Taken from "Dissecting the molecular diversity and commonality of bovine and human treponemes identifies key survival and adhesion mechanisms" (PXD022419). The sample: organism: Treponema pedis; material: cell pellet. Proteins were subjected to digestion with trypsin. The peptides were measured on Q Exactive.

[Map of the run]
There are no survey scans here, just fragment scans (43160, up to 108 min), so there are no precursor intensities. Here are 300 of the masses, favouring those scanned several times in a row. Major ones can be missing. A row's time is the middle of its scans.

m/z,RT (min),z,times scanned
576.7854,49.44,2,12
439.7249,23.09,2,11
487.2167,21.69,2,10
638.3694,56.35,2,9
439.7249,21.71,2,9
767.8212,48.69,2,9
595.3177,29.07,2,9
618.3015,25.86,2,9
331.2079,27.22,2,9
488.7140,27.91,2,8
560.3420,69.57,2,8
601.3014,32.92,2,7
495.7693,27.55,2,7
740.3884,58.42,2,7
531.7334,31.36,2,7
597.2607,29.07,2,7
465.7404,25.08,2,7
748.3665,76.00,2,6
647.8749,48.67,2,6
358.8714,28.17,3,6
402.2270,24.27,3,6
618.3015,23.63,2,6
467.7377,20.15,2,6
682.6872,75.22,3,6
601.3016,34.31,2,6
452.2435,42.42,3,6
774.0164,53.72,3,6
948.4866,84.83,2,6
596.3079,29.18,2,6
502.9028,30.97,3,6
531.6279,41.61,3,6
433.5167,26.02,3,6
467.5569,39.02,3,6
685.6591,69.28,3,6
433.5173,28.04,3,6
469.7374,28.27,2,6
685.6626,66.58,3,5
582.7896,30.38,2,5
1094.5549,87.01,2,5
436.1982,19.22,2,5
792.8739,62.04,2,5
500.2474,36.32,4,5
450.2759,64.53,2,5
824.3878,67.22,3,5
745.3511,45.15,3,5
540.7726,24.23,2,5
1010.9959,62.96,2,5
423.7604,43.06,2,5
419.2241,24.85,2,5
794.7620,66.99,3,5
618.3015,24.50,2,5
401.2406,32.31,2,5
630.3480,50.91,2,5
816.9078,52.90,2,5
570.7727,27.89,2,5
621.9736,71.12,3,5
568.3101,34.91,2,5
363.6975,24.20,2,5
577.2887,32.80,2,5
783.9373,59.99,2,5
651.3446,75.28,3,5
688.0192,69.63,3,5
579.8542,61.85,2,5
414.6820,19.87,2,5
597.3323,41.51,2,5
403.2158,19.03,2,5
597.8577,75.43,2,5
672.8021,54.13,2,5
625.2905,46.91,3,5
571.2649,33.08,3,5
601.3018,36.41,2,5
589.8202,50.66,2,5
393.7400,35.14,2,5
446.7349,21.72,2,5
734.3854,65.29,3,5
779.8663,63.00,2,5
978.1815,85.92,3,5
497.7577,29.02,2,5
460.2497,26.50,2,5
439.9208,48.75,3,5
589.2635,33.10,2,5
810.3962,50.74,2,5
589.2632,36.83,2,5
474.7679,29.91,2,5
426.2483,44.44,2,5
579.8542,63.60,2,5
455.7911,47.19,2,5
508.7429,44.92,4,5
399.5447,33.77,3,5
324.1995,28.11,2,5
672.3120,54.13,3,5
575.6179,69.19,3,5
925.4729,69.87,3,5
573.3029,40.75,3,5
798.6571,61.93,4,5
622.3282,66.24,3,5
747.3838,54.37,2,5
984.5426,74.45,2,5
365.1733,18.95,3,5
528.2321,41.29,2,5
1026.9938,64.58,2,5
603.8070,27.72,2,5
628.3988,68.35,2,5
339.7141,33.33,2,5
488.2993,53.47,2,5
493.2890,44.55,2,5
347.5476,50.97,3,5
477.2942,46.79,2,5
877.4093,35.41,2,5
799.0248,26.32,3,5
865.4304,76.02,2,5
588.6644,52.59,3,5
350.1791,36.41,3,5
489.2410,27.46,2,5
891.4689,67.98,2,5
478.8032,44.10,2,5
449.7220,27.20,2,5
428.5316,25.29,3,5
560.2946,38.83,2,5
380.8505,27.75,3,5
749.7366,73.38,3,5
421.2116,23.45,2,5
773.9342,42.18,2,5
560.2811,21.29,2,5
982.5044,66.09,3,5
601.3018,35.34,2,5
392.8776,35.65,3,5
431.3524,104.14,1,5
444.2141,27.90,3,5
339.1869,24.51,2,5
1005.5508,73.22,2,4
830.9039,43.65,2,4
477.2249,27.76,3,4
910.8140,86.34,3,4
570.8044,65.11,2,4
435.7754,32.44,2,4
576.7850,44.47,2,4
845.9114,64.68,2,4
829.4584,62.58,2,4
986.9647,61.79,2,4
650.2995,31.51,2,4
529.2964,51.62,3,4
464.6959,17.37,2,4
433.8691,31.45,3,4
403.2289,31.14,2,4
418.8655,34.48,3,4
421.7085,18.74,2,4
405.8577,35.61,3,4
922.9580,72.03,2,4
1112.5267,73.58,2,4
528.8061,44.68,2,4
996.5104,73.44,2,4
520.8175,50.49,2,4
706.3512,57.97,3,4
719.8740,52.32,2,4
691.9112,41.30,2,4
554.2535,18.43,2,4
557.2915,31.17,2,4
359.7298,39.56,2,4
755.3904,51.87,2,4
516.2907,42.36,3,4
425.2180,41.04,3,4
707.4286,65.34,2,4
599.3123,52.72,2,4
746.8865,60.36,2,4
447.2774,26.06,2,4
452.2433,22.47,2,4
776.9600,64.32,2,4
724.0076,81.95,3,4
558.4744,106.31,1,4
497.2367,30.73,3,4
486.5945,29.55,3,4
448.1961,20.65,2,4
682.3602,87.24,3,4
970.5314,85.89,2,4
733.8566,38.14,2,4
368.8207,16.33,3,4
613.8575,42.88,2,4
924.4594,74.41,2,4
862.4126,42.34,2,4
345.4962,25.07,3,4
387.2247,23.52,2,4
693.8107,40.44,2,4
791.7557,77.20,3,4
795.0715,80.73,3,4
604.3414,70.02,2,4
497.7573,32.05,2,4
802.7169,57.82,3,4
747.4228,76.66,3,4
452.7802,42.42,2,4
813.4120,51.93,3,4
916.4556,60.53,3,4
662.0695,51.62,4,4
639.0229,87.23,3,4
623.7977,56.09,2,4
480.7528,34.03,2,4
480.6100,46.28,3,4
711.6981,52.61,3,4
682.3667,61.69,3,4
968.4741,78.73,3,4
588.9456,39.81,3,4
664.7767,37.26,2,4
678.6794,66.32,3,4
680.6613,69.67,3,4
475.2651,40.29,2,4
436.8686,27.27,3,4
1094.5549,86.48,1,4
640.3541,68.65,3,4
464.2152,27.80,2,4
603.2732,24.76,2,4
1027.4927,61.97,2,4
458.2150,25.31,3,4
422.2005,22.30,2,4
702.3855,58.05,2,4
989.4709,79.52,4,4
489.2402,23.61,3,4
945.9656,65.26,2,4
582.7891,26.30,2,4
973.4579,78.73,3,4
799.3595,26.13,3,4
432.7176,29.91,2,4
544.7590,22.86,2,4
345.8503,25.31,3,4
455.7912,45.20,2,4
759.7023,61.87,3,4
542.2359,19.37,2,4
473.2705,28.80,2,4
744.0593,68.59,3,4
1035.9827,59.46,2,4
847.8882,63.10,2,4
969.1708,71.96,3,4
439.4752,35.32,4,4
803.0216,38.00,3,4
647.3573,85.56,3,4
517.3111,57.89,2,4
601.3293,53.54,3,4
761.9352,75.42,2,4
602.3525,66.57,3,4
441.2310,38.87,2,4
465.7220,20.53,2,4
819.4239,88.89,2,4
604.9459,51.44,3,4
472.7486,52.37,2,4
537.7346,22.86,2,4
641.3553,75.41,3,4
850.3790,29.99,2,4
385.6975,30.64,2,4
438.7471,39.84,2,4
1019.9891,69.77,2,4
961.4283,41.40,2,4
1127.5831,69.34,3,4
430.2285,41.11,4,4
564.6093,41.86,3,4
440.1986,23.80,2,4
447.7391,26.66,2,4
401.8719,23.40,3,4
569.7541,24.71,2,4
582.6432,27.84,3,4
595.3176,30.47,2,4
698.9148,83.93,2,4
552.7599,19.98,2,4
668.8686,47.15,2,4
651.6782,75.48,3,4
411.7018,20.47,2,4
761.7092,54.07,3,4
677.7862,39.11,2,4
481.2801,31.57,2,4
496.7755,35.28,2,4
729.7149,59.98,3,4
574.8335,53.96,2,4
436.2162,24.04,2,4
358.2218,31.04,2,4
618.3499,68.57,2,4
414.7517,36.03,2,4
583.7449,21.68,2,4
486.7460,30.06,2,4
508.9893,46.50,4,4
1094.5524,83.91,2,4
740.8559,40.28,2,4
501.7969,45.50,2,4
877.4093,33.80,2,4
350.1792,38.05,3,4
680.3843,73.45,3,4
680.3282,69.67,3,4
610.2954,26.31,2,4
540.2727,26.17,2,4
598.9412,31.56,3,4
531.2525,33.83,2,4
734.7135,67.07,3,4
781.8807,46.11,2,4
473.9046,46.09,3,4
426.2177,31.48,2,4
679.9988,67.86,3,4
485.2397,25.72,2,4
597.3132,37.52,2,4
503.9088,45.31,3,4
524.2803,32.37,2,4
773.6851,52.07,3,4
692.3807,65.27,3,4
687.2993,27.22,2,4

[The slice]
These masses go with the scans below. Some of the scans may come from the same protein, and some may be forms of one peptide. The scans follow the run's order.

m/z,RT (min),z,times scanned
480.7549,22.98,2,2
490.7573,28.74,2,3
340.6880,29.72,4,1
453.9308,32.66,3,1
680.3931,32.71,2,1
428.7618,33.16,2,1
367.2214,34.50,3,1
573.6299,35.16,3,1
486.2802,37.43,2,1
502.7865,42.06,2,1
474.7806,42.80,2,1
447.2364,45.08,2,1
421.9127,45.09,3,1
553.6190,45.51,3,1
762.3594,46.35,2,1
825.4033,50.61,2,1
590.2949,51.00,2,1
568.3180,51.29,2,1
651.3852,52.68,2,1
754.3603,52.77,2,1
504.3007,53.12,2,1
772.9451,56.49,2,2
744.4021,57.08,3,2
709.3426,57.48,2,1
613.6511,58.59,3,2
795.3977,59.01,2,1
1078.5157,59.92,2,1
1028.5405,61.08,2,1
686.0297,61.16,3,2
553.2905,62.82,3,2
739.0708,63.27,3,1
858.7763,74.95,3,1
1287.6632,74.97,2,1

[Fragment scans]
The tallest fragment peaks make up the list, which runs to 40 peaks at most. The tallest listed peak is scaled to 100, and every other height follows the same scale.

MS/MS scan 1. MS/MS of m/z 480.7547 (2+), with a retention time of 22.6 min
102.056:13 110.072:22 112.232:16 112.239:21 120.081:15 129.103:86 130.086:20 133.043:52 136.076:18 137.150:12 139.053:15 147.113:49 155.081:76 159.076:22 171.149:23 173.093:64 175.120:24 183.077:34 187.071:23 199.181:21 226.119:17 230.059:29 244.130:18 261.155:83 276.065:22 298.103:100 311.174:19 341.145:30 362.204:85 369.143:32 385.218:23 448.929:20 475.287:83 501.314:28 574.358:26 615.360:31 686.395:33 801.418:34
First choice: EADAVLTNK - fairly high
Source protein: Glycerate dehydrogenase (hprA, S5ZVB5, Treponema pedis)
Peak annotations:
147.113  y1
261.155  y2
362.204  y3
475.287  y4
574.358  y5
129.103  y1-H2O
130.086  y1-NH3
244.130  y2-NH3
183.077  b2-H2O
298.103  b3-H2O
369.143  b4-H2O
102.056  a1
173.093  a2
159.076  internal-AD-CO
187.071  internal-AD
Probably co-isolated: C[Carbamidomethyl]DANVNLR, charge 2, m/z 481.23; its peaks: y1 175.120, b2 276.065, y4 501.314, y5 615.360, y6 686.395, y7 801.418

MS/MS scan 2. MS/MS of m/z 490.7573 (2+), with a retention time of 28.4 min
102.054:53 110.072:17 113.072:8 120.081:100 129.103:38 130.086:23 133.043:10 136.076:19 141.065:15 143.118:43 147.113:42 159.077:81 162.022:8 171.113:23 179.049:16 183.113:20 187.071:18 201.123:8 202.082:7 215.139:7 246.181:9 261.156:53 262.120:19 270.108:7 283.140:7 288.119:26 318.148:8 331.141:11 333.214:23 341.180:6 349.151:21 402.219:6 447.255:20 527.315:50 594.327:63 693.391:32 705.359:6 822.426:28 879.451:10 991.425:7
First choice: TGEVFNSVK - high
Source protein: Outer membrane protein assembly factor BamA (TPE_0344, S5ZS06, Treponema pedis)
Peak annotations:
147.113  y1
246.181  y2
333.214  y3
447.255  y4
594.327  y5
693.391  y6
822.426  y7
879.451  y8
159.077  b2
288.119  b3
129.103  y1-H2O
130.086  y1-NH3
141.065  b2-H2O
270.108  b3-H2O
187.071  internal-GE
202.082  internal-NS
262.120  internal-FN
331.141  internal-FNS-H2O
349.151  internal-FNS
102.054  immonium E
120.081  immonium F

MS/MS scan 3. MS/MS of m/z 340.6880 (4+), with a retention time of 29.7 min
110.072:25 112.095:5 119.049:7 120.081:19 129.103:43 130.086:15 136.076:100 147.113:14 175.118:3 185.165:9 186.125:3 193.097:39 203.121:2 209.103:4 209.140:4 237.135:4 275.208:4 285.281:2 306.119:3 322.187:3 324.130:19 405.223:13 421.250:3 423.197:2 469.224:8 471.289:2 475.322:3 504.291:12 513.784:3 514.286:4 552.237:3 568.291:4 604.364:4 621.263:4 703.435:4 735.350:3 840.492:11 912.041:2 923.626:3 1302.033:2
First choice: GYIDAHVESIKK - high
Source protein: Outer membrane protein assembly factor BamA (TPE_0344, S5ZS06, Treponema pedis)
Peak annotations:
147.113  y1
275.208  y2
475.322  y4
604.364  y5
703.435  y6
840.492  y7
513.784  y9(2+)
129.103  y1-H2O
130.086  y1-NH3
193.097  a2
209.103  internal-AH
209.140  internal-HV-CO
237.135  internal-HV
324.130  internal-DAH
423.197  internal-DAHV
110.072  immonium H
136.076  immonium Y

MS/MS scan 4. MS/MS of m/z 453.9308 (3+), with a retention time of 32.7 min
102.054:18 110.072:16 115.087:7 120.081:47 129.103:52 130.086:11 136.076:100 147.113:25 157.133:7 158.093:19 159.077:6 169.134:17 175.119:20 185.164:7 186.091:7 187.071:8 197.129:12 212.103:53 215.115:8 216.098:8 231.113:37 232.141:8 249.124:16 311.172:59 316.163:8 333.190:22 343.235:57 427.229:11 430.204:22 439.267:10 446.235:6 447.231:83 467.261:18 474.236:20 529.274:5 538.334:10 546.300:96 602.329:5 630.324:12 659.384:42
First choice: VKPNVYIVNTGR - high
Source protein: Glycerate dehydrogenase (hprA, S5ZVB5, Treponema pedis)
Peak annotations:
175.119  y1
232.141  y2
333.190  y3
447.231  y4
546.300  y5
659.384  y6
439.267  b4
538.334  b5
158.093  y1-NH3
215.115  y2-NH3
316.163  y3-NH3
430.204  y4-NH3
529.274  y5-NH3
159.077  internal-TG
212.103  internal-PN
216.098  internal-NT
311.172  internal-PNV
474.236  internal-PNVY
136.076  immonium Y

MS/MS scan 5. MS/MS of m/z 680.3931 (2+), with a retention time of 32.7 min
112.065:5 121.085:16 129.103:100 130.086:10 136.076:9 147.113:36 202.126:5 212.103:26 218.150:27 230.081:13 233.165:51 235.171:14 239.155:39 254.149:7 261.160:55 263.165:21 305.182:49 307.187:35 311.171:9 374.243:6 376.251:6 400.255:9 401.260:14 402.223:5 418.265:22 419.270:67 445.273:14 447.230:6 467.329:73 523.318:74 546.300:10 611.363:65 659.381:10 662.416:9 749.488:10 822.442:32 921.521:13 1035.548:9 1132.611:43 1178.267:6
The same neutral mass as scan 4, at another charge and at about the same time. The peaks in common include that scan's y4, y5 and y6.
First choice: VKPNVYIVNTGR - fairly high
Source protein: Glycerate dehydrogenase (hprA, S5ZVB5, Treponema pedis)
Peak annotations:
447.230  y4
546.300  y5
659.381  y6
822.442  y7
921.521  y8
1035.548  y9
1132.611  y10
136.076  immonium Y

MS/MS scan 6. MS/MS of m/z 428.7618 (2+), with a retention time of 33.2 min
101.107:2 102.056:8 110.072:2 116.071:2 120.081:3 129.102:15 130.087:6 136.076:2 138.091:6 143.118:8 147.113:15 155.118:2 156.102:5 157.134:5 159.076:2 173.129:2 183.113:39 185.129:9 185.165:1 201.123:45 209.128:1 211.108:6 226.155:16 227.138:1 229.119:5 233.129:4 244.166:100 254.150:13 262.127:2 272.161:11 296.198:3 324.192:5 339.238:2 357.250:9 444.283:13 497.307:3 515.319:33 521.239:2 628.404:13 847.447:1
First choice: EVIASLPK - high
Source protein: Glycerate dehydrogenase (hprA, S5ZVB5, Treponema pedis)
Peak annotations:
147.113  y1
244.166  y2
357.250  y3
444.283  y4
515.319  y5
628.404  y6
229.119  b2
129.102  y1-H2O
130.087  y1-NH3
226.155  y2-H2O
227.138  y2-NH3
339.238  y3-H2O
497.307  y5-H2O
211.108  b2-H2O
324.192  b3-H2O
102.056  a1
201.123  a2
157.134  internal-IA-CO
159.076  internal-AS
185.129  internal-IA
254.150  internal-IAS-H2O
272.161  internal-IAS
101.107  immonium K

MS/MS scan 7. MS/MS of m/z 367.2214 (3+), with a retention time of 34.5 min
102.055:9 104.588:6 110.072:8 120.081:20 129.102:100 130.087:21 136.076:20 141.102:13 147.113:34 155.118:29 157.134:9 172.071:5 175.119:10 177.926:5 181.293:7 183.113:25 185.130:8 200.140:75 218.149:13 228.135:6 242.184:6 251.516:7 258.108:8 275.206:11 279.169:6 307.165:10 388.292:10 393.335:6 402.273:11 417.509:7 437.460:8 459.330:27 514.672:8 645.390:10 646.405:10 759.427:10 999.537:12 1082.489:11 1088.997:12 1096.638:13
First choice: NILNGEALKK - high
Source protein: Glycerate dehydrogenase (hprA, S5ZVB5, Treponema pedis)
Peak annotations:
147.113  y1
275.206  y2
388.292  y3
459.330  y4
645.390  y6
759.427  y7
228.135  b2
129.102  y1-H2O
130.087  y1-NH3
200.140  a2
258.108  internal-GEA
102.055  immonium E

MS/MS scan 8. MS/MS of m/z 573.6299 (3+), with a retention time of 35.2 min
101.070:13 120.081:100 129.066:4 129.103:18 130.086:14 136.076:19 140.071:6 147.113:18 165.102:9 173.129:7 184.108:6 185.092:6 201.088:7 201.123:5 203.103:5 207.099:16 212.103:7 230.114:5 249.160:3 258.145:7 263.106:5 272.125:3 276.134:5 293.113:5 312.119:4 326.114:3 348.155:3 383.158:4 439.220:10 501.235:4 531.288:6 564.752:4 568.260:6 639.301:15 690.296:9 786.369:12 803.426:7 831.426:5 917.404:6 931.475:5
First choice: GAFQEAALQDDKNAIK - fairly high
Source protein: Outer membrane protein assembly factor BamA (TPE_0344, S5ZS06, Treponema pedis)
Peak annotations:
147.113  y1
803.426  y7
931.475  y8
831.426  y15(2+)
129.066  b2
276.134  b3
129.103  y1-H2O
130.086  y1-NH3
101.070  a2
201.088  internal-EA
272.125  internal-EAA
120.081  immonium F

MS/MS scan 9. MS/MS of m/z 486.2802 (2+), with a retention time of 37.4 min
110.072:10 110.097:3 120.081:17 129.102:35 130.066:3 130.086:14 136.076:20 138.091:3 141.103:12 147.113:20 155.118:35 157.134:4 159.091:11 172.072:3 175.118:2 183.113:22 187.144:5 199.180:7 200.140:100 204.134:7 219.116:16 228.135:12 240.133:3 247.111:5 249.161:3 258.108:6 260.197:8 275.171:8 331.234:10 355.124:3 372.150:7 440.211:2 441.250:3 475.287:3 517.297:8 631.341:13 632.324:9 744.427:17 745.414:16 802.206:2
Compared with scan 7, the neutral mass is about 128.10 Da lighter. Recurring here: scan 7's b2 and y1. Shifted by that mass: that scan's y3 to 260.197 (y2 here), y4 to 331.234 (y3 here), y6 to 517.297 (y5 here), y7 to 631.341 (y6 here).
First choice: NILNGEALK - high
Source protein: Glycerate dehydrogenase (hprA, S5ZVB5, Treponema pedis)
Peak annotations:
147.113  y1
260.197  y2
331.234  y3
517.297  y5
631.341  y6
744.427  y7
228.135  b2
129.102  y1-H2O
130.086  y1-NH3
200.140  a2
172.072  internal-NG
258.108  internal-GEA
372.150  internal-NGEA

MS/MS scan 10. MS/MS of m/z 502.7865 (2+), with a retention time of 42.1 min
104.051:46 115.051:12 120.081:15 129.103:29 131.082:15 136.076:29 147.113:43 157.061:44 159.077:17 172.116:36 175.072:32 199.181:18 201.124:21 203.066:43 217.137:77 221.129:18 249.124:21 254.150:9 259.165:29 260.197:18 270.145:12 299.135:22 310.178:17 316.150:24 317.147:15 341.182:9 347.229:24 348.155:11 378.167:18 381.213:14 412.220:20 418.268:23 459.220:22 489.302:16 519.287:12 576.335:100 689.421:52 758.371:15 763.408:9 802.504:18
First choice: SDLLSAASLK - high
Source protein: Outer membrane protein assembly factor BamA (TPE_0344, S5ZS06, Treponema pedis)
Peak annotations:
147.113  y1
260.197  y2
347.229  y3
418.268  y4
489.302  y5
576.335  y6
689.421  y7
802.504  y8
203.066  b2
316.150  b3
129.103  y1-H2O
175.072  a2
317.147  internal-SAAS

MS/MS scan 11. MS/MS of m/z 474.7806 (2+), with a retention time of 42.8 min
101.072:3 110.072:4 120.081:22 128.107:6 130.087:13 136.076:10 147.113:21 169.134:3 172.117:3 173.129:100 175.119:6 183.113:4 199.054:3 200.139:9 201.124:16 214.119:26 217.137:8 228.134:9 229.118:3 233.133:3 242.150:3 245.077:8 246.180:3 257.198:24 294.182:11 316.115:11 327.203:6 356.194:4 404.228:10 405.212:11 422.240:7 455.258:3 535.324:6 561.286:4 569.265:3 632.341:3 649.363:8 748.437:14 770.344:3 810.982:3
First choice: SIVNIQFK - high
Source protein: Outer membrane protein assembly factor BamA (TPE_0344, S5ZS06, Treponema pedis)
Peak annotations:
147.113  y1
294.182  y2
422.240  y3
535.324  y4
649.363  y5
748.437  y6
201.124  b2
130.087  y1-NH3
404.228  y3-H2O
405.212  y3-NH3
632.341  y5-NH3
183.113  b2-H2O
173.129  a2
200.139  internal-NI-CO
214.119  internal-VN
228.134  internal-NI
242.150  internal-IQ
327.203  internal-IVN
356.194  internal-NIQ
101.072  immonium Q
120.081  immonium F

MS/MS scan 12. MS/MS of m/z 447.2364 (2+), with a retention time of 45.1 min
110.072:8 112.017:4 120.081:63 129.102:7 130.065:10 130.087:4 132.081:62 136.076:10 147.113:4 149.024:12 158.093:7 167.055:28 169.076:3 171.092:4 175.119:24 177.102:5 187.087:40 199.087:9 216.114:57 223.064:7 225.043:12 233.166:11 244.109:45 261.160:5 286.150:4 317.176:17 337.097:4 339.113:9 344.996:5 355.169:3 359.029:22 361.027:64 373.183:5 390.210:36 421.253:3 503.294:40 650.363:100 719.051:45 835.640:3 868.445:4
First choice: GWFLSQR - high
Source protein: Outer membrane protein assembly factor BamA (TPE_0344, S5ZS06, Treponema pedis)
Peak annotations:
175.119  y1
390.210  y3
503.294  y4
650.363  y5
244.109  b2
158.093  y1-NH3
286.150  y2-NH3
373.183  y3-NH3
216.114  a2
233.166  internal-FL-CO
261.160  internal-FL
120.081  immonium F

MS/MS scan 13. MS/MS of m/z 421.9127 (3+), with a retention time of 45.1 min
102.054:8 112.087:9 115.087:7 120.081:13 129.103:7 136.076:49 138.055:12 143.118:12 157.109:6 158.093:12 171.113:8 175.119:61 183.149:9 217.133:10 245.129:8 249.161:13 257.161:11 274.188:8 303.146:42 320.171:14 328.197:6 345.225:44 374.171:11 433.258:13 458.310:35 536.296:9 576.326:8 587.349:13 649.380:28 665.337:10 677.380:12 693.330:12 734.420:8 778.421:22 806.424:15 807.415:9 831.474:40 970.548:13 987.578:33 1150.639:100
First choice: LYRPFEIAVR - high
Source protein: Outer membrane protein assembly factor BamA (TPE_0344, S5ZS06, Treponema pedis)
Peak annotations:
175.119  y1
274.188  y2
345.225  y3
458.310  y4
587.349  y5
734.420  y6
831.474  y7
987.578  y8
1150.639  y9
433.258  b3
217.133  b3(2+)
677.380  b5
806.424  b6
157.109  y1-H2O
158.093  y1-NH3
257.161  y2-NH3
328.197  y3-NH3
970.548  y8-NH3
249.161  a2
649.380  a5
778.421  a6
143.118  internal-AV-CO
171.113  internal-AV
245.129  internal-PF
320.171  internal-YR
374.171  internal-PFE
102.054  immonium E
112.087  immonium R-NH3
120.081  immonium F
136.076  immonium Y

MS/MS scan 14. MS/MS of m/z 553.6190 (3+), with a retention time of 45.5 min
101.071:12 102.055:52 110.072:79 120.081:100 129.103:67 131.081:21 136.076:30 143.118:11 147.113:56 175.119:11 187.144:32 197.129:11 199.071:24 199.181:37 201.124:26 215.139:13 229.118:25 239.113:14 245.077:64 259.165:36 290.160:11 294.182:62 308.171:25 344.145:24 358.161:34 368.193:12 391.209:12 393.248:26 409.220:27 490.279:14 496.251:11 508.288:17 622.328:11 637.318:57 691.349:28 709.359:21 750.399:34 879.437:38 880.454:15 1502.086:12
First choice: GLHTVNSAELDEVFK - high
Source protein: Outer membrane protein assembly factor BamA (TPE_0344, S5ZS06, Treponema pedis)
Peak annotations:
147.113  y1
294.182  y2
393.248  y3
197.129  y3(2+)
637.318  y5
750.399  y6
879.437  y7
308.171  b3
409.220  b4
508.288  b5
622.328  b6
709.359  b7
129.103  y1-H2O
290.160  b3-H2O
391.209  b4-H2O
490.279  b5-H2O
691.349  b7-H2O
143.118  a2
201.124  internal-TV
229.118  internal-LD
239.113  internal-HT
245.077  internal-DE
344.145  internal-DEV
358.161  internal-ELD
102.055  immonium E
110.072  immonium H
120.081  immonium F

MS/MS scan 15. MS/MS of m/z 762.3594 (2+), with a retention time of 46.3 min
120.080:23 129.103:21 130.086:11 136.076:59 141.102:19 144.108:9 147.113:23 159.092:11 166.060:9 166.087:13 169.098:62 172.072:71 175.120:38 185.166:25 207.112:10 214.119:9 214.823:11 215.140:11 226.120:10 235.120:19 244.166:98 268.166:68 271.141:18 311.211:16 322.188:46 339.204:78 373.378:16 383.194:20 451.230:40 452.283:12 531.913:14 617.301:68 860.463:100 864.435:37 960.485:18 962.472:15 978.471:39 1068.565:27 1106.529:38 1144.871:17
First choice: GNVM[Oxidation]QNNWIEFR - high
Source protein: Outer membrane protein assembly factor BamA (TPE_0344, S5ZS06, Treponema pedis)
Peak annotations:
175.120  y1
322.188  y2
451.230  y3
864.435  y6
978.471  y7
1106.529  y8
172.072  b2
271.141  b3
960.485  y7-H2O
120.080  immonium F
159.092  immonium W

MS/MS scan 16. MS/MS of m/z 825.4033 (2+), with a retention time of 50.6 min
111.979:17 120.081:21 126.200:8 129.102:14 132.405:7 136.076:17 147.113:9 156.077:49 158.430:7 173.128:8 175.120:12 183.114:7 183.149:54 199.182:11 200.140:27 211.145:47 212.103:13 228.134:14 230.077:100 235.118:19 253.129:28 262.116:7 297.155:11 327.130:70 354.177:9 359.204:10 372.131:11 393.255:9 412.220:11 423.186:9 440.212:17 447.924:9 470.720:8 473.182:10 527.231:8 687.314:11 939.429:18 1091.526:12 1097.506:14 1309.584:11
First choice: DNPLLSAPNC[Carbamidomethyl]TITPH - high
Source protein: Glycerate dehydrogenase (hprA, S5ZVB5, Treponema pedis)
Peak annotations:
156.077  y1
253.129  y2
354.177  y3
939.429  y8
1097.506  y10
230.077  b2
327.130  b3
440.212  b4
235.118  y2-H2O
423.186  b4-NH3
412.220  a4
183.149  internal-PL-CO
211.145  internal-PL
212.103  internal-NP
372.131  internal-PNC[Carbamidomethyl]
473.182  internal-PNC[Carbamidomethyl]T
687.314  internal-PNC[Carbamidomethyl]TIT

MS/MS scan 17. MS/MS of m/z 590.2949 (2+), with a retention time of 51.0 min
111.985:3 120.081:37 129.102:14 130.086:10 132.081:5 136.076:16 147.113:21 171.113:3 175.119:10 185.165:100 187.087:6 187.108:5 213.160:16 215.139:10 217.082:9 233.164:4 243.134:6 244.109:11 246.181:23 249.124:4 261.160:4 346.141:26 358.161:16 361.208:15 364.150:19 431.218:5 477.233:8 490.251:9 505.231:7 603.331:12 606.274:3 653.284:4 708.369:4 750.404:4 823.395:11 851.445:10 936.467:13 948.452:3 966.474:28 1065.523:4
First choice: GWLGLGYEER - fairly high
Source protein: Outer membrane protein assembly factor BamA (TPE_0344, S5ZS06, Treponema pedis)
Peak annotations:
175.119  y1
653.284  y5
823.395  y7
936.467  y8
244.109  b2
136.076  immonium Y
Probably co-isolated: LVDTFLEDVK, charge 2, m/z 589.82; its peaks: y1 147.113, b2 213.160, y2 246.181, y3 361.208, y4 490.251, y6 750.404, y8 966.474

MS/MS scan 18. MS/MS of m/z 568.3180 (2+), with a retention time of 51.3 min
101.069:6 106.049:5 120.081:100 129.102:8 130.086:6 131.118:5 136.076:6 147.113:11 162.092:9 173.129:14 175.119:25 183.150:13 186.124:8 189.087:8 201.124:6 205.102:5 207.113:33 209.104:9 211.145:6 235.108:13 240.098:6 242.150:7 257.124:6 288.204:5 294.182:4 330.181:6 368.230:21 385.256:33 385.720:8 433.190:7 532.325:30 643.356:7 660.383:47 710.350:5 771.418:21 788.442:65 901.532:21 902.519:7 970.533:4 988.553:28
First choice: FSIQQFPLR - high
Source protein: Outer membrane protein assembly factor BamA (TPE_0344, S5ZS06, Treponema pedis)
Peak annotations:
175.119  y1
288.204  y2
385.256  y3
532.325  y4
660.383  y5
788.442  y6
901.532  y7
988.553  y8
235.108  b2
368.230  y3-NH3
643.356  y5-NH3
771.418  y6-NH3
330.181  b3-H2O
207.113  a2
173.129  internal-SI-CO
183.150  internal-PL-CO
201.124  internal-SI
211.145  internal-PL
242.150  internal-IQ
257.124  internal-QQ
120.081  immonium F

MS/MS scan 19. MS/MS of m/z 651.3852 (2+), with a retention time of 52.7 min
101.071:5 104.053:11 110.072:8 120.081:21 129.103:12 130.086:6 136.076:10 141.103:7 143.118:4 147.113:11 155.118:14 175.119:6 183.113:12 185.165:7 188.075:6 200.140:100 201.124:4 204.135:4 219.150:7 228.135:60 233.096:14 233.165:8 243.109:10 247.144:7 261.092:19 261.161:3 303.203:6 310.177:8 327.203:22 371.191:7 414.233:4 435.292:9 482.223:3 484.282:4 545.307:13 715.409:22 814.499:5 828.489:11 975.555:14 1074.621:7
First choice: NIVFIGINQVGK - high
Source protein: Outer membrane protein assembly factor BamA (TPE_0344, S5ZS06, Treponema pedis)
Peak annotations:
147.113  y1
204.135  y2
303.203  y3
545.307  y5
715.409  y7
828.489  y8
975.555  y9
1074.621  y10
228.135  b2
327.203  b3
129.103  y1-H2O
130.086  y1-NH3
414.233  y4-NH3
310.177  b3-NH3
200.140  a2
219.150  internal-VF-CO
233.165  internal-FI-CO
243.109  internal-NQ
247.144  internal-VF
261.161  internal-FI
101.071  immonium Q
120.081  immonium F

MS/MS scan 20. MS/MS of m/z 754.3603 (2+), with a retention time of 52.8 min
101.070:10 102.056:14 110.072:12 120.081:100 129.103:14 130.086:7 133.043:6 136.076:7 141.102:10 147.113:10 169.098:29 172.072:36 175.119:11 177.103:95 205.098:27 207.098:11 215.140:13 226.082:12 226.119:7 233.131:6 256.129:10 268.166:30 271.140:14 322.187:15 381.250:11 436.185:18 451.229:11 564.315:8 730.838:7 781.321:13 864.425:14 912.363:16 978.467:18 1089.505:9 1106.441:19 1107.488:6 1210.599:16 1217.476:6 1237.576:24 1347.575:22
Relative to scan 15, this peptide measures about 16.00 Da lighter. Shared peaks include scan 15's b2, b3, y1, y2, y3, y6 and y7.
First choice: GNVMQNNWIEFR - high
Source protein: Outer membrane protein assembly factor BamA (TPE_0344, S5ZS06, Treponema pedis)
Peak annotations:
175.119  y1
322.187  y2
451.229  y3
564.315  y4
864.425  y6
978.467  y7
1237.576  y9
172.072  b2
271.140  b3
1089.505  y8-NH3
101.070  immonium Q
102.056  immonium E
120.081  immonium F
Probably co-isolated: GFENSPAVILQGHMDMVC[Carbamidomethyl]EK, charge 3, m/z 754.68; its peaks: y1 147.113, b2 205.098, y3 436.185, y6 781.321, y7 912.363, y9 1106.441, y11 1347.575

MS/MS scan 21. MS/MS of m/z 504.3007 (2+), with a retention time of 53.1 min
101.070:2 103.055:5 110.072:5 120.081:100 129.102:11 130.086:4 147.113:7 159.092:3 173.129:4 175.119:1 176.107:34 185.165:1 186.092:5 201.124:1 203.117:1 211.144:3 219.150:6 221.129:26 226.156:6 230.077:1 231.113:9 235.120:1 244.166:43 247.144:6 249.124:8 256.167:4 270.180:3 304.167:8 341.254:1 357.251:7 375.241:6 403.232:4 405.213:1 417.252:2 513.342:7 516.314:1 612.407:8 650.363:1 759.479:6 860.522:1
First choice: FTFVGVLPK - high
Source protein: Outer membrane protein assembly factor BamA (TPE_0344, S5ZS06, Treponema pedis)
Peak annotations:
147.113  y1
244.166  y2
357.251  y3
513.342  y5
612.407  y6
759.479  y7
860.522  y8
249.124  b2
129.102  y1-H2O
130.086  y1-NH3
226.156  y2-H2O
231.113  b2-H2O
221.129  a2
211.144  internal-LP
219.150  internal-FV-CO
247.144  internal-FV
256.167  internal-VGV
270.180  internal-GVL
304.167  internal-FVG
403.232  internal-FVGV
405.213  internal-TFVG
120.081  immonium F

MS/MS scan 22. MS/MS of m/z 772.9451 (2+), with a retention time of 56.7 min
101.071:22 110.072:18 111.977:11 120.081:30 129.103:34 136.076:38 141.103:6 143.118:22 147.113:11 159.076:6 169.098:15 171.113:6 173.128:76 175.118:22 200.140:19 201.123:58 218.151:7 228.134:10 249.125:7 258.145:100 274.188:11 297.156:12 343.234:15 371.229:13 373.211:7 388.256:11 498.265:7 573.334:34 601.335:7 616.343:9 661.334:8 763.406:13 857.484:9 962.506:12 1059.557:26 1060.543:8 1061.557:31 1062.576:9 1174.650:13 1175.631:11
First choice: TVGIIGFGNIGQAVAK - high
Source protein: Glycerate dehydrogenase (hprA, S5ZVB5, Treponema pedis)
Peak annotations:
147.113  y1
218.151  y2
388.256  y4
573.334  y6
857.484  y9
1174.650  y12
201.123  b2
258.145  b3
371.229  b4
129.103  y1-H2O
200.140  y2-H2O
173.128  a2
343.234  a4
143.118  internal-GI-CO
171.113  internal-GI
228.134  internal-NI
101.071  immonium Q
120.081  immonium F
Probably co-isolated: GTVC[Carbamidomethyl]MGC[Carbamidomethyl]HMILPAQFVNEVR, charge 3, m/z 773.70; its peaks: b2 159.076, y1 175.118, y2 274.188, y5 616.343, y6 763.406, y8 962.506, y9 1059.557

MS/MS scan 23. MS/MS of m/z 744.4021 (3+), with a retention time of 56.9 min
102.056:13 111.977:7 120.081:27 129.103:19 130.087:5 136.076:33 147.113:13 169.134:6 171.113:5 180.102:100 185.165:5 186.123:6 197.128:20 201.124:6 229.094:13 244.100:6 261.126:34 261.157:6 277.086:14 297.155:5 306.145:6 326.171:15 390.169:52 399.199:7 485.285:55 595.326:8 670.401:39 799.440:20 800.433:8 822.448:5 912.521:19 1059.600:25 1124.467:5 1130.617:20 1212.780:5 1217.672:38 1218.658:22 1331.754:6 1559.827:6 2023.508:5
First choice: LM[Oxidation]EIAVNNLSAFIEGKPVNR - fairly high
Source protein: Glycerate dehydrogenase (hprA, S5ZVB5, Treponema pedis)
Peak annotations:
485.285  y4
670.401  y6
799.440  y7
912.521  y8
1059.600  y9
1130.617  y10
1217.672  y11
261.126  b2
390.169  b3
197.128  b2-CH4SO
326.171  b3-CH4SO
171.113  internal-AV
186.123  internal-GK
201.124  internal-LS
229.094  internal-NN
277.086  internal-M[Oxidation]E
306.145  internal-SAF
399.199  internal-AVNN
102.056  immonium E
120.081  immonium F

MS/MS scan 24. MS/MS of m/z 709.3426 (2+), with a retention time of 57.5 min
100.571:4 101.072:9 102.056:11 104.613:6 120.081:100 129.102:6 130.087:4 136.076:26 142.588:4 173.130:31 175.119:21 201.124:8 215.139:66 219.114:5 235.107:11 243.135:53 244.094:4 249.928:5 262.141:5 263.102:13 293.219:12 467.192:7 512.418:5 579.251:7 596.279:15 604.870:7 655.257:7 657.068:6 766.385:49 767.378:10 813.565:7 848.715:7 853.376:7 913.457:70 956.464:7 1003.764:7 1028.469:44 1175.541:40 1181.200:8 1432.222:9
First choice: LEFDFGINSGYR - high
Source protein: Outer membrane protein assembly factor BamA (TPE_0344, S5ZS06, Treponema pedis)
Peak annotations:
175.119  y1
596.279  y5
766.385  y7
913.457  y8
1028.469  y9
1175.541  y10
243.135  b2
579.251  y5-NH3
215.139  a2
235.107  internal-FD-CO
263.102  internal-FD
467.192  internal-FDFG
102.056  immonium E
120.081  immonium F
136.076  immonium Y

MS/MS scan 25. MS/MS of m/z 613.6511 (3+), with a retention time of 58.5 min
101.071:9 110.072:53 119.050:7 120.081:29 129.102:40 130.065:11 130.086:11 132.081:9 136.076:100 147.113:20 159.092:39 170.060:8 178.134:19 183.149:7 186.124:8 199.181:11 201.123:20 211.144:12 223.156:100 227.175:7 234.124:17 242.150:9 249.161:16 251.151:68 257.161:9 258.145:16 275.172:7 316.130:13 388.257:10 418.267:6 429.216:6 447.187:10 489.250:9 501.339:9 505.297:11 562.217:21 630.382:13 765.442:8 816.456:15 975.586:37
First choice: GKPFSDDLYWEILQK - high
Source protein: Outer membrane protein assembly factor BamA (TPE_0344, S5ZS06, Treponema pedis)
Peak annotations:
147.113  y1
275.172  y2
388.257  y3
501.339  y4
630.382  y5
816.456  y6
186.124  b2
129.102  y1-H2O
130.086  y1-NH3
257.161  y2-H2O
258.145  y2-NH3
429.216  internal-WEI
447.187  internal-PFSD
562.217  internal-PFSDD
101.071  immonium Q
120.081  immonium F
136.076  immonium Y
159.092  immonium W

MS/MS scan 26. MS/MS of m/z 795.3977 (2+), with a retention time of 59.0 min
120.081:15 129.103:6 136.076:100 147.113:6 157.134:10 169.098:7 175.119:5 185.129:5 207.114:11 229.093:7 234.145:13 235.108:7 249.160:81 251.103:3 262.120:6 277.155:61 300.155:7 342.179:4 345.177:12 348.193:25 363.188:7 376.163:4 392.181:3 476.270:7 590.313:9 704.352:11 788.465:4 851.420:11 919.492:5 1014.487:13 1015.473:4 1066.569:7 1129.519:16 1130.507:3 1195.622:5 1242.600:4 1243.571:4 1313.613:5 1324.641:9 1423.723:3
First choice: IYALDYFNNIESK - high
Source protein: Outer membrane protein assembly factor BamA (TPE_0344, S5ZS06, Treponema pedis)
Peak annotations:
147.113  y1
234.145  y2
363.188  y3
476.270  y4
590.313  y5
704.352  y6
851.420  y7
1014.487  y8
1129.519  y9
1242.600  y10
277.155  b2
348.193  b3
129.103  y1-H2O
345.177  y3-H2O
249.160  a2
157.134  internal-AL-CO
185.129  internal-AL
207.114  internal-YA-CO
229.093  internal-NN
235.108  internal-YA
262.120  internal-FN
300.155  internal-ALD
342.179  internal-NNI
376.163  internal-FNN
392.181  internal-LDY
120.081  immonium F
136.076  immonium Y

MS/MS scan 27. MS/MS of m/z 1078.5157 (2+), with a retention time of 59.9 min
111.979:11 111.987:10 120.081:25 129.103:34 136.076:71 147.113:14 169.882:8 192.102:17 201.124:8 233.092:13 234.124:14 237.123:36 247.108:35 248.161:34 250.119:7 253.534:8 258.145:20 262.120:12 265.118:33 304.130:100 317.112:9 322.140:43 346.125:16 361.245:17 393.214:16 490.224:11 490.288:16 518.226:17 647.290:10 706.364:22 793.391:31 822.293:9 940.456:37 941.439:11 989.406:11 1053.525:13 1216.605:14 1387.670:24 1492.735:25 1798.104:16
First choice: YTGVNFSGNYLFSSEELTK - high
Source protein: Outer membrane protein assembly factor BamA (TPE_0344, S5ZS06, Treponema pedis)
Peak annotations:
147.113  y1
248.161  y2
361.245  y3
490.288  y4
706.364  y6
793.391  y7
940.456  y8
1216.605  y10
1387.670  y12
265.118  b2
322.140  b3
129.103  y1-H2O
247.108  b2-H2O
304.130  b3-H2O
518.226  b5-NH3
237.123  a2
234.124  internal-NF-CO
258.145  internal-TGV
262.120  internal-NF
346.125  internal-SEE
120.081  immonium F
136.076  immonium Y

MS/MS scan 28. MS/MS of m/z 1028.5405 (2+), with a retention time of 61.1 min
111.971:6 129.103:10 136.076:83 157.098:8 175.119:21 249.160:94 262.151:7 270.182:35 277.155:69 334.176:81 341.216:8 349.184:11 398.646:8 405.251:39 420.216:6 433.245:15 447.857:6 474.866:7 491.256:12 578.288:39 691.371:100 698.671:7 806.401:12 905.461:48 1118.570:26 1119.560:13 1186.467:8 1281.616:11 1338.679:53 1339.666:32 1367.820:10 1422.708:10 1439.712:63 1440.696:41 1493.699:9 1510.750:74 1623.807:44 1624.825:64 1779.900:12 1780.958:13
First choice: YIGVLATGYNVVDISAASSR - high
Source protein: Glycerate dehydrogenase (hprA, S5ZVB5, Treponema pedis)
Peak annotations:
175.119  y1
262.151  y2
349.184  y3
420.216  y4
491.256  y5
578.288  y6
691.371  y7
806.401  y8
905.461  y9
1118.570  y11
1338.679  y13
1439.712  y14
1510.750  y15
1779.900  y18
277.155  b2
334.176  b3
433.245  b4
249.160  a2
405.251  a4
129.103  internal-GV-CO
157.098  internal-GV
270.182  internal-IGV
341.216  internal-GVLA
136.076  immonium Y

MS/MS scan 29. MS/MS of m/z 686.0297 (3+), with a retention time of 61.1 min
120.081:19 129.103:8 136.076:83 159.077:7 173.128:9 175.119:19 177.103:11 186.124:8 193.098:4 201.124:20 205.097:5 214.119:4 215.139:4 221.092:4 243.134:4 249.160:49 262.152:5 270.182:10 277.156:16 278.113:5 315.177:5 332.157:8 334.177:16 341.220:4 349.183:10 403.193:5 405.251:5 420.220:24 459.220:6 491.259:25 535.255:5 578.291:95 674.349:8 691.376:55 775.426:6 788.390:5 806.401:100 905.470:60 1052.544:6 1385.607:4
The same neutral mass as scan 28, in a different charge state and at about the same time. Recurring here: that scan's y2, y3, y4, y5, y6, y7, y8 and y9.
First choice: YIGVLATGYNVVDISAASSR - high
Source protein: Glycerate dehydrogenase (hprA, S5ZVB5, Treponema pedis)
Peak annotations:
175.119  y1
262.152  y2
349.183  y3
420.220  y4
491.259  y5
578.291  y6
691.376  y7
806.401  y8
905.470  y9
277.156  b2
334.177  b3
1052.544  b10
332.157  y3-NH3
403.193  y4-NH3
674.349  y7-NH3
788.390  y8-H2O
249.160  a2
159.077  internal-TG
173.128  internal-IS-CO
186.124  internal-NV-CO
193.098  internal-GY-CO
201.124  internal-IS
214.119  internal-NV
221.092  internal-GY
270.182  internal-IGV
278.113  internal-YN
341.220  internal-GVLA
136.076  immonium Y

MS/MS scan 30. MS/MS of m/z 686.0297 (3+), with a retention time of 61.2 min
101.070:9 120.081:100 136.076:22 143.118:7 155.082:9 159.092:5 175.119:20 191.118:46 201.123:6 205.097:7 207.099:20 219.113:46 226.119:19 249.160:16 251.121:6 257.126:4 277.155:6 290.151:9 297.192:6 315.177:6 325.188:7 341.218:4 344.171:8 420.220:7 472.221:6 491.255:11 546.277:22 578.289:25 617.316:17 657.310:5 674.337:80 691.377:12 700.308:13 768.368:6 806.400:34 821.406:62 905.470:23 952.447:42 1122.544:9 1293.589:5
The same precursor as scan 29 and at about the same time. Recurring here: that scan's b2, y1, y4, y5, y6, y7, y8 and y9.
First choice: YIGVLATGYNVVDISAASSR - fairly high
Source protein: Glycerate dehydrogenase (hprA, S5ZVB5, Treponema pedis)
Peak annotations:
175.119  y1
420.220  y4
491.255  y5
578.289  y6
691.377  y7
806.400  y8
905.470  y9
277.155  b2
249.160  a2
341.218  internal-GVLA
136.076  immonium Y

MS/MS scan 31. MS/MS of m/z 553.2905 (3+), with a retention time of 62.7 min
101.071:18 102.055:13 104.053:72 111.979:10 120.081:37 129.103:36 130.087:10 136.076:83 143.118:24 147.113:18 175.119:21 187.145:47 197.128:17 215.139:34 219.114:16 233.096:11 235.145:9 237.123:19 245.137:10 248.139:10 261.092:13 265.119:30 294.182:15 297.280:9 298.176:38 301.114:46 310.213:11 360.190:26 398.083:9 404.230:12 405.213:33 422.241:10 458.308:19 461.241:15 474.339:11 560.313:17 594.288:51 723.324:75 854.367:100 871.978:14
First choice: ITLTYVIMEGDQFK - high
Source protein: Outer membrane protein assembly factor BamA (TPE_0344, S5ZS06, Treponema pedis)
Peak annotations:
147.113  y1
294.182  y2
422.241  y3
594.288  y5
723.324  y6
854.367  y7
215.139  b2
129.103  y1-H2O
130.087  y1-NH3
404.230  y3-H2O
405.213  y3-NH3
197.128  b2-H2O
310.213  b3-H2O
187.145  a2
233.096  internal-ME-CO
237.123  internal-TY-CO
261.092  internal-ME
265.119  internal-TY
301.114  internal-GDQ
101.071  immonium Q
102.055  immonium E
104.053  immonium M
120.081  immonium F
136.076  immonium Y

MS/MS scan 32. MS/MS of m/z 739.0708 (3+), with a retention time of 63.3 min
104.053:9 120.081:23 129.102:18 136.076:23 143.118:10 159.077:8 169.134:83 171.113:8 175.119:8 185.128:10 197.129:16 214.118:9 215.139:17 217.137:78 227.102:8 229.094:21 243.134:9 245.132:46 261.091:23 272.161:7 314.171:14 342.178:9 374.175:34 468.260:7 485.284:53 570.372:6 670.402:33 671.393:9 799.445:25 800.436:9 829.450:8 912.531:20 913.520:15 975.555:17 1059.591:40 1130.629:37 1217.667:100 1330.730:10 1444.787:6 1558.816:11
Against scan 23, this peptide measures about 15.99 Da lighter. The peaks in common include scan 23's y4, y6, y7, y8, y9, y10 and y11. Shifted by that mass: scan 23's b2 to 245.132, b3 to 374.175.
First choice: LMEIAVNNLSAFIEGKPVNR - high
Source protein: Glycerate dehydrogenase (hprA, S5ZVB5, Treponema pedis)
Peak annotations:
175.119  y1
485.284  y4
670.402  y6
799.445  y7
912.531  y8
1059.591  y9
1130.629  y10
1217.667  y11
1330.730  y12
1444.787  y13
1558.816  y14
829.450  y15(2+)
245.132  b2
374.175  b3
468.260  y4-NH3
217.137  a2
143.118  internal-AV-CO
159.077  internal-SA
169.134  internal-PV-CO
171.113  internal-AV
185.128  internal-IA
197.129  internal-PV
214.118  internal-VN
215.139  internal-EI-CO
229.094  internal-NN
243.134  internal-EI
261.091  internal-ME
272.161  internal-LSA
314.171  internal-EIA
342.178  internal-NNL
104.053  immonium M
120.081  immonium F

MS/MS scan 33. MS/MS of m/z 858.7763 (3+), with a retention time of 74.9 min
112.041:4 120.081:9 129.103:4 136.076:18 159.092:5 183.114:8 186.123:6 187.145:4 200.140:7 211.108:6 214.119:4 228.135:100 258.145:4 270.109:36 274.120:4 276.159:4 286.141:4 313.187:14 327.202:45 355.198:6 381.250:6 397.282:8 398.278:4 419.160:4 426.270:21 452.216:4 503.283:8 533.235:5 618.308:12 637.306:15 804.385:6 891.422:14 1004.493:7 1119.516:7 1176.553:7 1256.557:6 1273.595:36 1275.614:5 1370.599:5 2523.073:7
First choice: LNVVVLDGYTLNPGDLSWDNLEK - high
Source protein: Glycerate dehydrogenase (hprA, S5ZVB5, Treponema pedis)
Peak annotations:
276.159  y2
503.283  y4
618.308  y5
804.385  y6
891.422  y7
1004.493  y8
1119.516  y9
1176.553  y10
1273.595  y11
637.306  y11(2+)
228.135  b2
327.202  b3
426.270  b4
129.103  y1-H2O
258.145  y2-H2O
211.108  b2-NH3
200.140  a2
398.278  a4
186.123  internal-NV-CO
214.119  internal-NV
270.109  internal-PGD
274.120  internal-SW
286.141  internal-LDG
313.187  internal-NVV
136.076  immonium Y
159.092  immonium W

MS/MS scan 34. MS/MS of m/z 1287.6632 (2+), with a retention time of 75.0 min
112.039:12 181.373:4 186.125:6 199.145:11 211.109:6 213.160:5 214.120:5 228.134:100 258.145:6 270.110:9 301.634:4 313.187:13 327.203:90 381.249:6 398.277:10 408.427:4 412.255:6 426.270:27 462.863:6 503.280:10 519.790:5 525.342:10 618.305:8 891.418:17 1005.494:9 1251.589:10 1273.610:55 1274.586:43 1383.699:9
Same neutral mass as scan 33, in a different charge state and at about the same time. The peaks in common include scan 33's b2, b3, b4, y4, y5, y7 and y11.
First choice: LNVVVLDGYTLNPGDLSWDNLEK - fairly high
Source protein: Glycerate dehydrogenase (hprA, S5ZVB5, Treponema pedis)
Peak annotations:
503.280  y4
618.305  y5
891.418  y7
1273.610  y11
228.134  b2
327.203  b3
426.270  b4
525.342  b5
258.145  y2-H2O
211.109  b2-NH3
398.277  a4
186.125  internal-NV-CO
199.145  internal-VV
213.160  internal-VL
214.120  internal-NV
270.110  internal-PGD
313.187  internal-NVV
412.255  internal-NVVV

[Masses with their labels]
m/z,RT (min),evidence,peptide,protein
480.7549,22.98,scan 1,EADAVLTNK,hprA
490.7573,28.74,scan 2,TGEVFNSVK,Outer membrane protein assembly factor BamA (S5ZS06)
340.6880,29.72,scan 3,GYIDAHVESIKK,Outer membrane protein assembly factor BamA (S5ZS06)
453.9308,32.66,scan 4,VKPNVYIVNTGR,hprA
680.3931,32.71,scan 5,VKPNVYIVNTGR,hprA
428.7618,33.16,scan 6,EVIASLPK,hprA
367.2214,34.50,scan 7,NILNGEALKK,hprA
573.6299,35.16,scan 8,GAFQEAALQDDKNAIK,Outer membrane protein assembly factor BamA (S5ZS06)
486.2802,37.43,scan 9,NILNGEALK,hprA
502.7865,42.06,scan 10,SDLLSAASLK,Outer membrane protein assembly factor BamA (S5ZS06)
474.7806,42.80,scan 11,SIVNIQFK,Outer membrane protein assembly factor BamA (S5ZS06)
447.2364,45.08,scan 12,GWFLSQR,Outer membrane protein assembly factor BamA (S5ZS06)
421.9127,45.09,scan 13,LYRPFEIAVR,Outer membrane protein assembly factor BamA (S5ZS06)
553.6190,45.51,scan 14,GLHTVNSAELDEVFK,Outer membrane protein assembly factor BamA (S5ZS06)
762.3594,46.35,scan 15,GNVM[Oxidation]QNNWIEFR,Outer membrane protein assembly factor BamA (S5ZS06)
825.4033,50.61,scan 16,DNPLLSAPNC[Carbamidomethyl]TITPH,hprA
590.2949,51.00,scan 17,GWLGLGYEER,Outer membrane protein assembly factor BamA (S5ZS06)
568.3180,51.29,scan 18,FSIQQFPLR,Outer membrane protein assembly factor BamA (S5ZS06)
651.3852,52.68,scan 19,NIVFIGINQVGK,Outer membrane protein assembly factor BamA (S5ZS06)
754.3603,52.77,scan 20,GNVMQNNWIEFR,Outer membrane protein assembly factor BamA (S5ZS06)
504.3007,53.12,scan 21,FTFVGVLPK,Outer membrane protein assembly factor BamA (S5ZS06)
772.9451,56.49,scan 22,TVGIIGFGNIGQAVAK,hprA
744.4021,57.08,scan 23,LM[Oxidation]EIAVNNLSAFIEGKPVNR,hprA
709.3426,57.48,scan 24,LEFDFGINSGYR,Outer membrane protein assembly factor BamA (S5ZS06)
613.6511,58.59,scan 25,GKPFSDDLYWEILQK,Outer membrane protein assembly factor BamA (S5ZS06)
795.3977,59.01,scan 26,IYALDYFNNIESK,Outer membrane protein assembly factor BamA (S5ZS06)
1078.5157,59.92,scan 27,YTGVNFSGNYLFSSEELTK,Outer membrane protein assembly factor BamA (S5ZS06)
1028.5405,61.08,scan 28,YIGVLATGYNVVDISAASSR,hprA
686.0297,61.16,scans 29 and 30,YIGVLATGYNVVDISAASSR,hprA
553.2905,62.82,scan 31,ITLTYVIMEGDQFK,Outer membrane protein assembly factor BamA (S5ZS06)
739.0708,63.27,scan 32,LMEIAVNNLSAFIEGKPVNR,hprA
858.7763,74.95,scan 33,LNVVVLDGYTLNPGDLSWDNLEK,hprA
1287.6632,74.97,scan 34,LNVVVLDGYTLNPGDLSWDNLEK,hprA

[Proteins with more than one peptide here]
- Scans 1, 4, 5, 6, 7, 9, 16, 22, 23, 28, 29, 30, 32, 33 and 34: 10 peptides of Glycerate dehydrogenase (hprA, S5ZVB5, Treponema pedis). These scans cover residues 5-27, 48-56, 62-69, 72-91, 153-168, 220-241, 275-289 and 301-320 of its 325 residues.
- Scans 2, 3, 8, 10, 11, 12, 13, 14, 15, 17, 18, 19, 20, 21, 24, 25, 26, 27 and 31: 18 peptides of Outer membrane protein assembly factor BamA (TPE_0344, S5ZS06, Treponema pedis). These scans cover residues 31-53, 57-84, 109-130, 219-234, 241-252, 265-297, 303-311, 547-558, 585-594, 624-639, 706-727 and 771-779 of its 814 residues.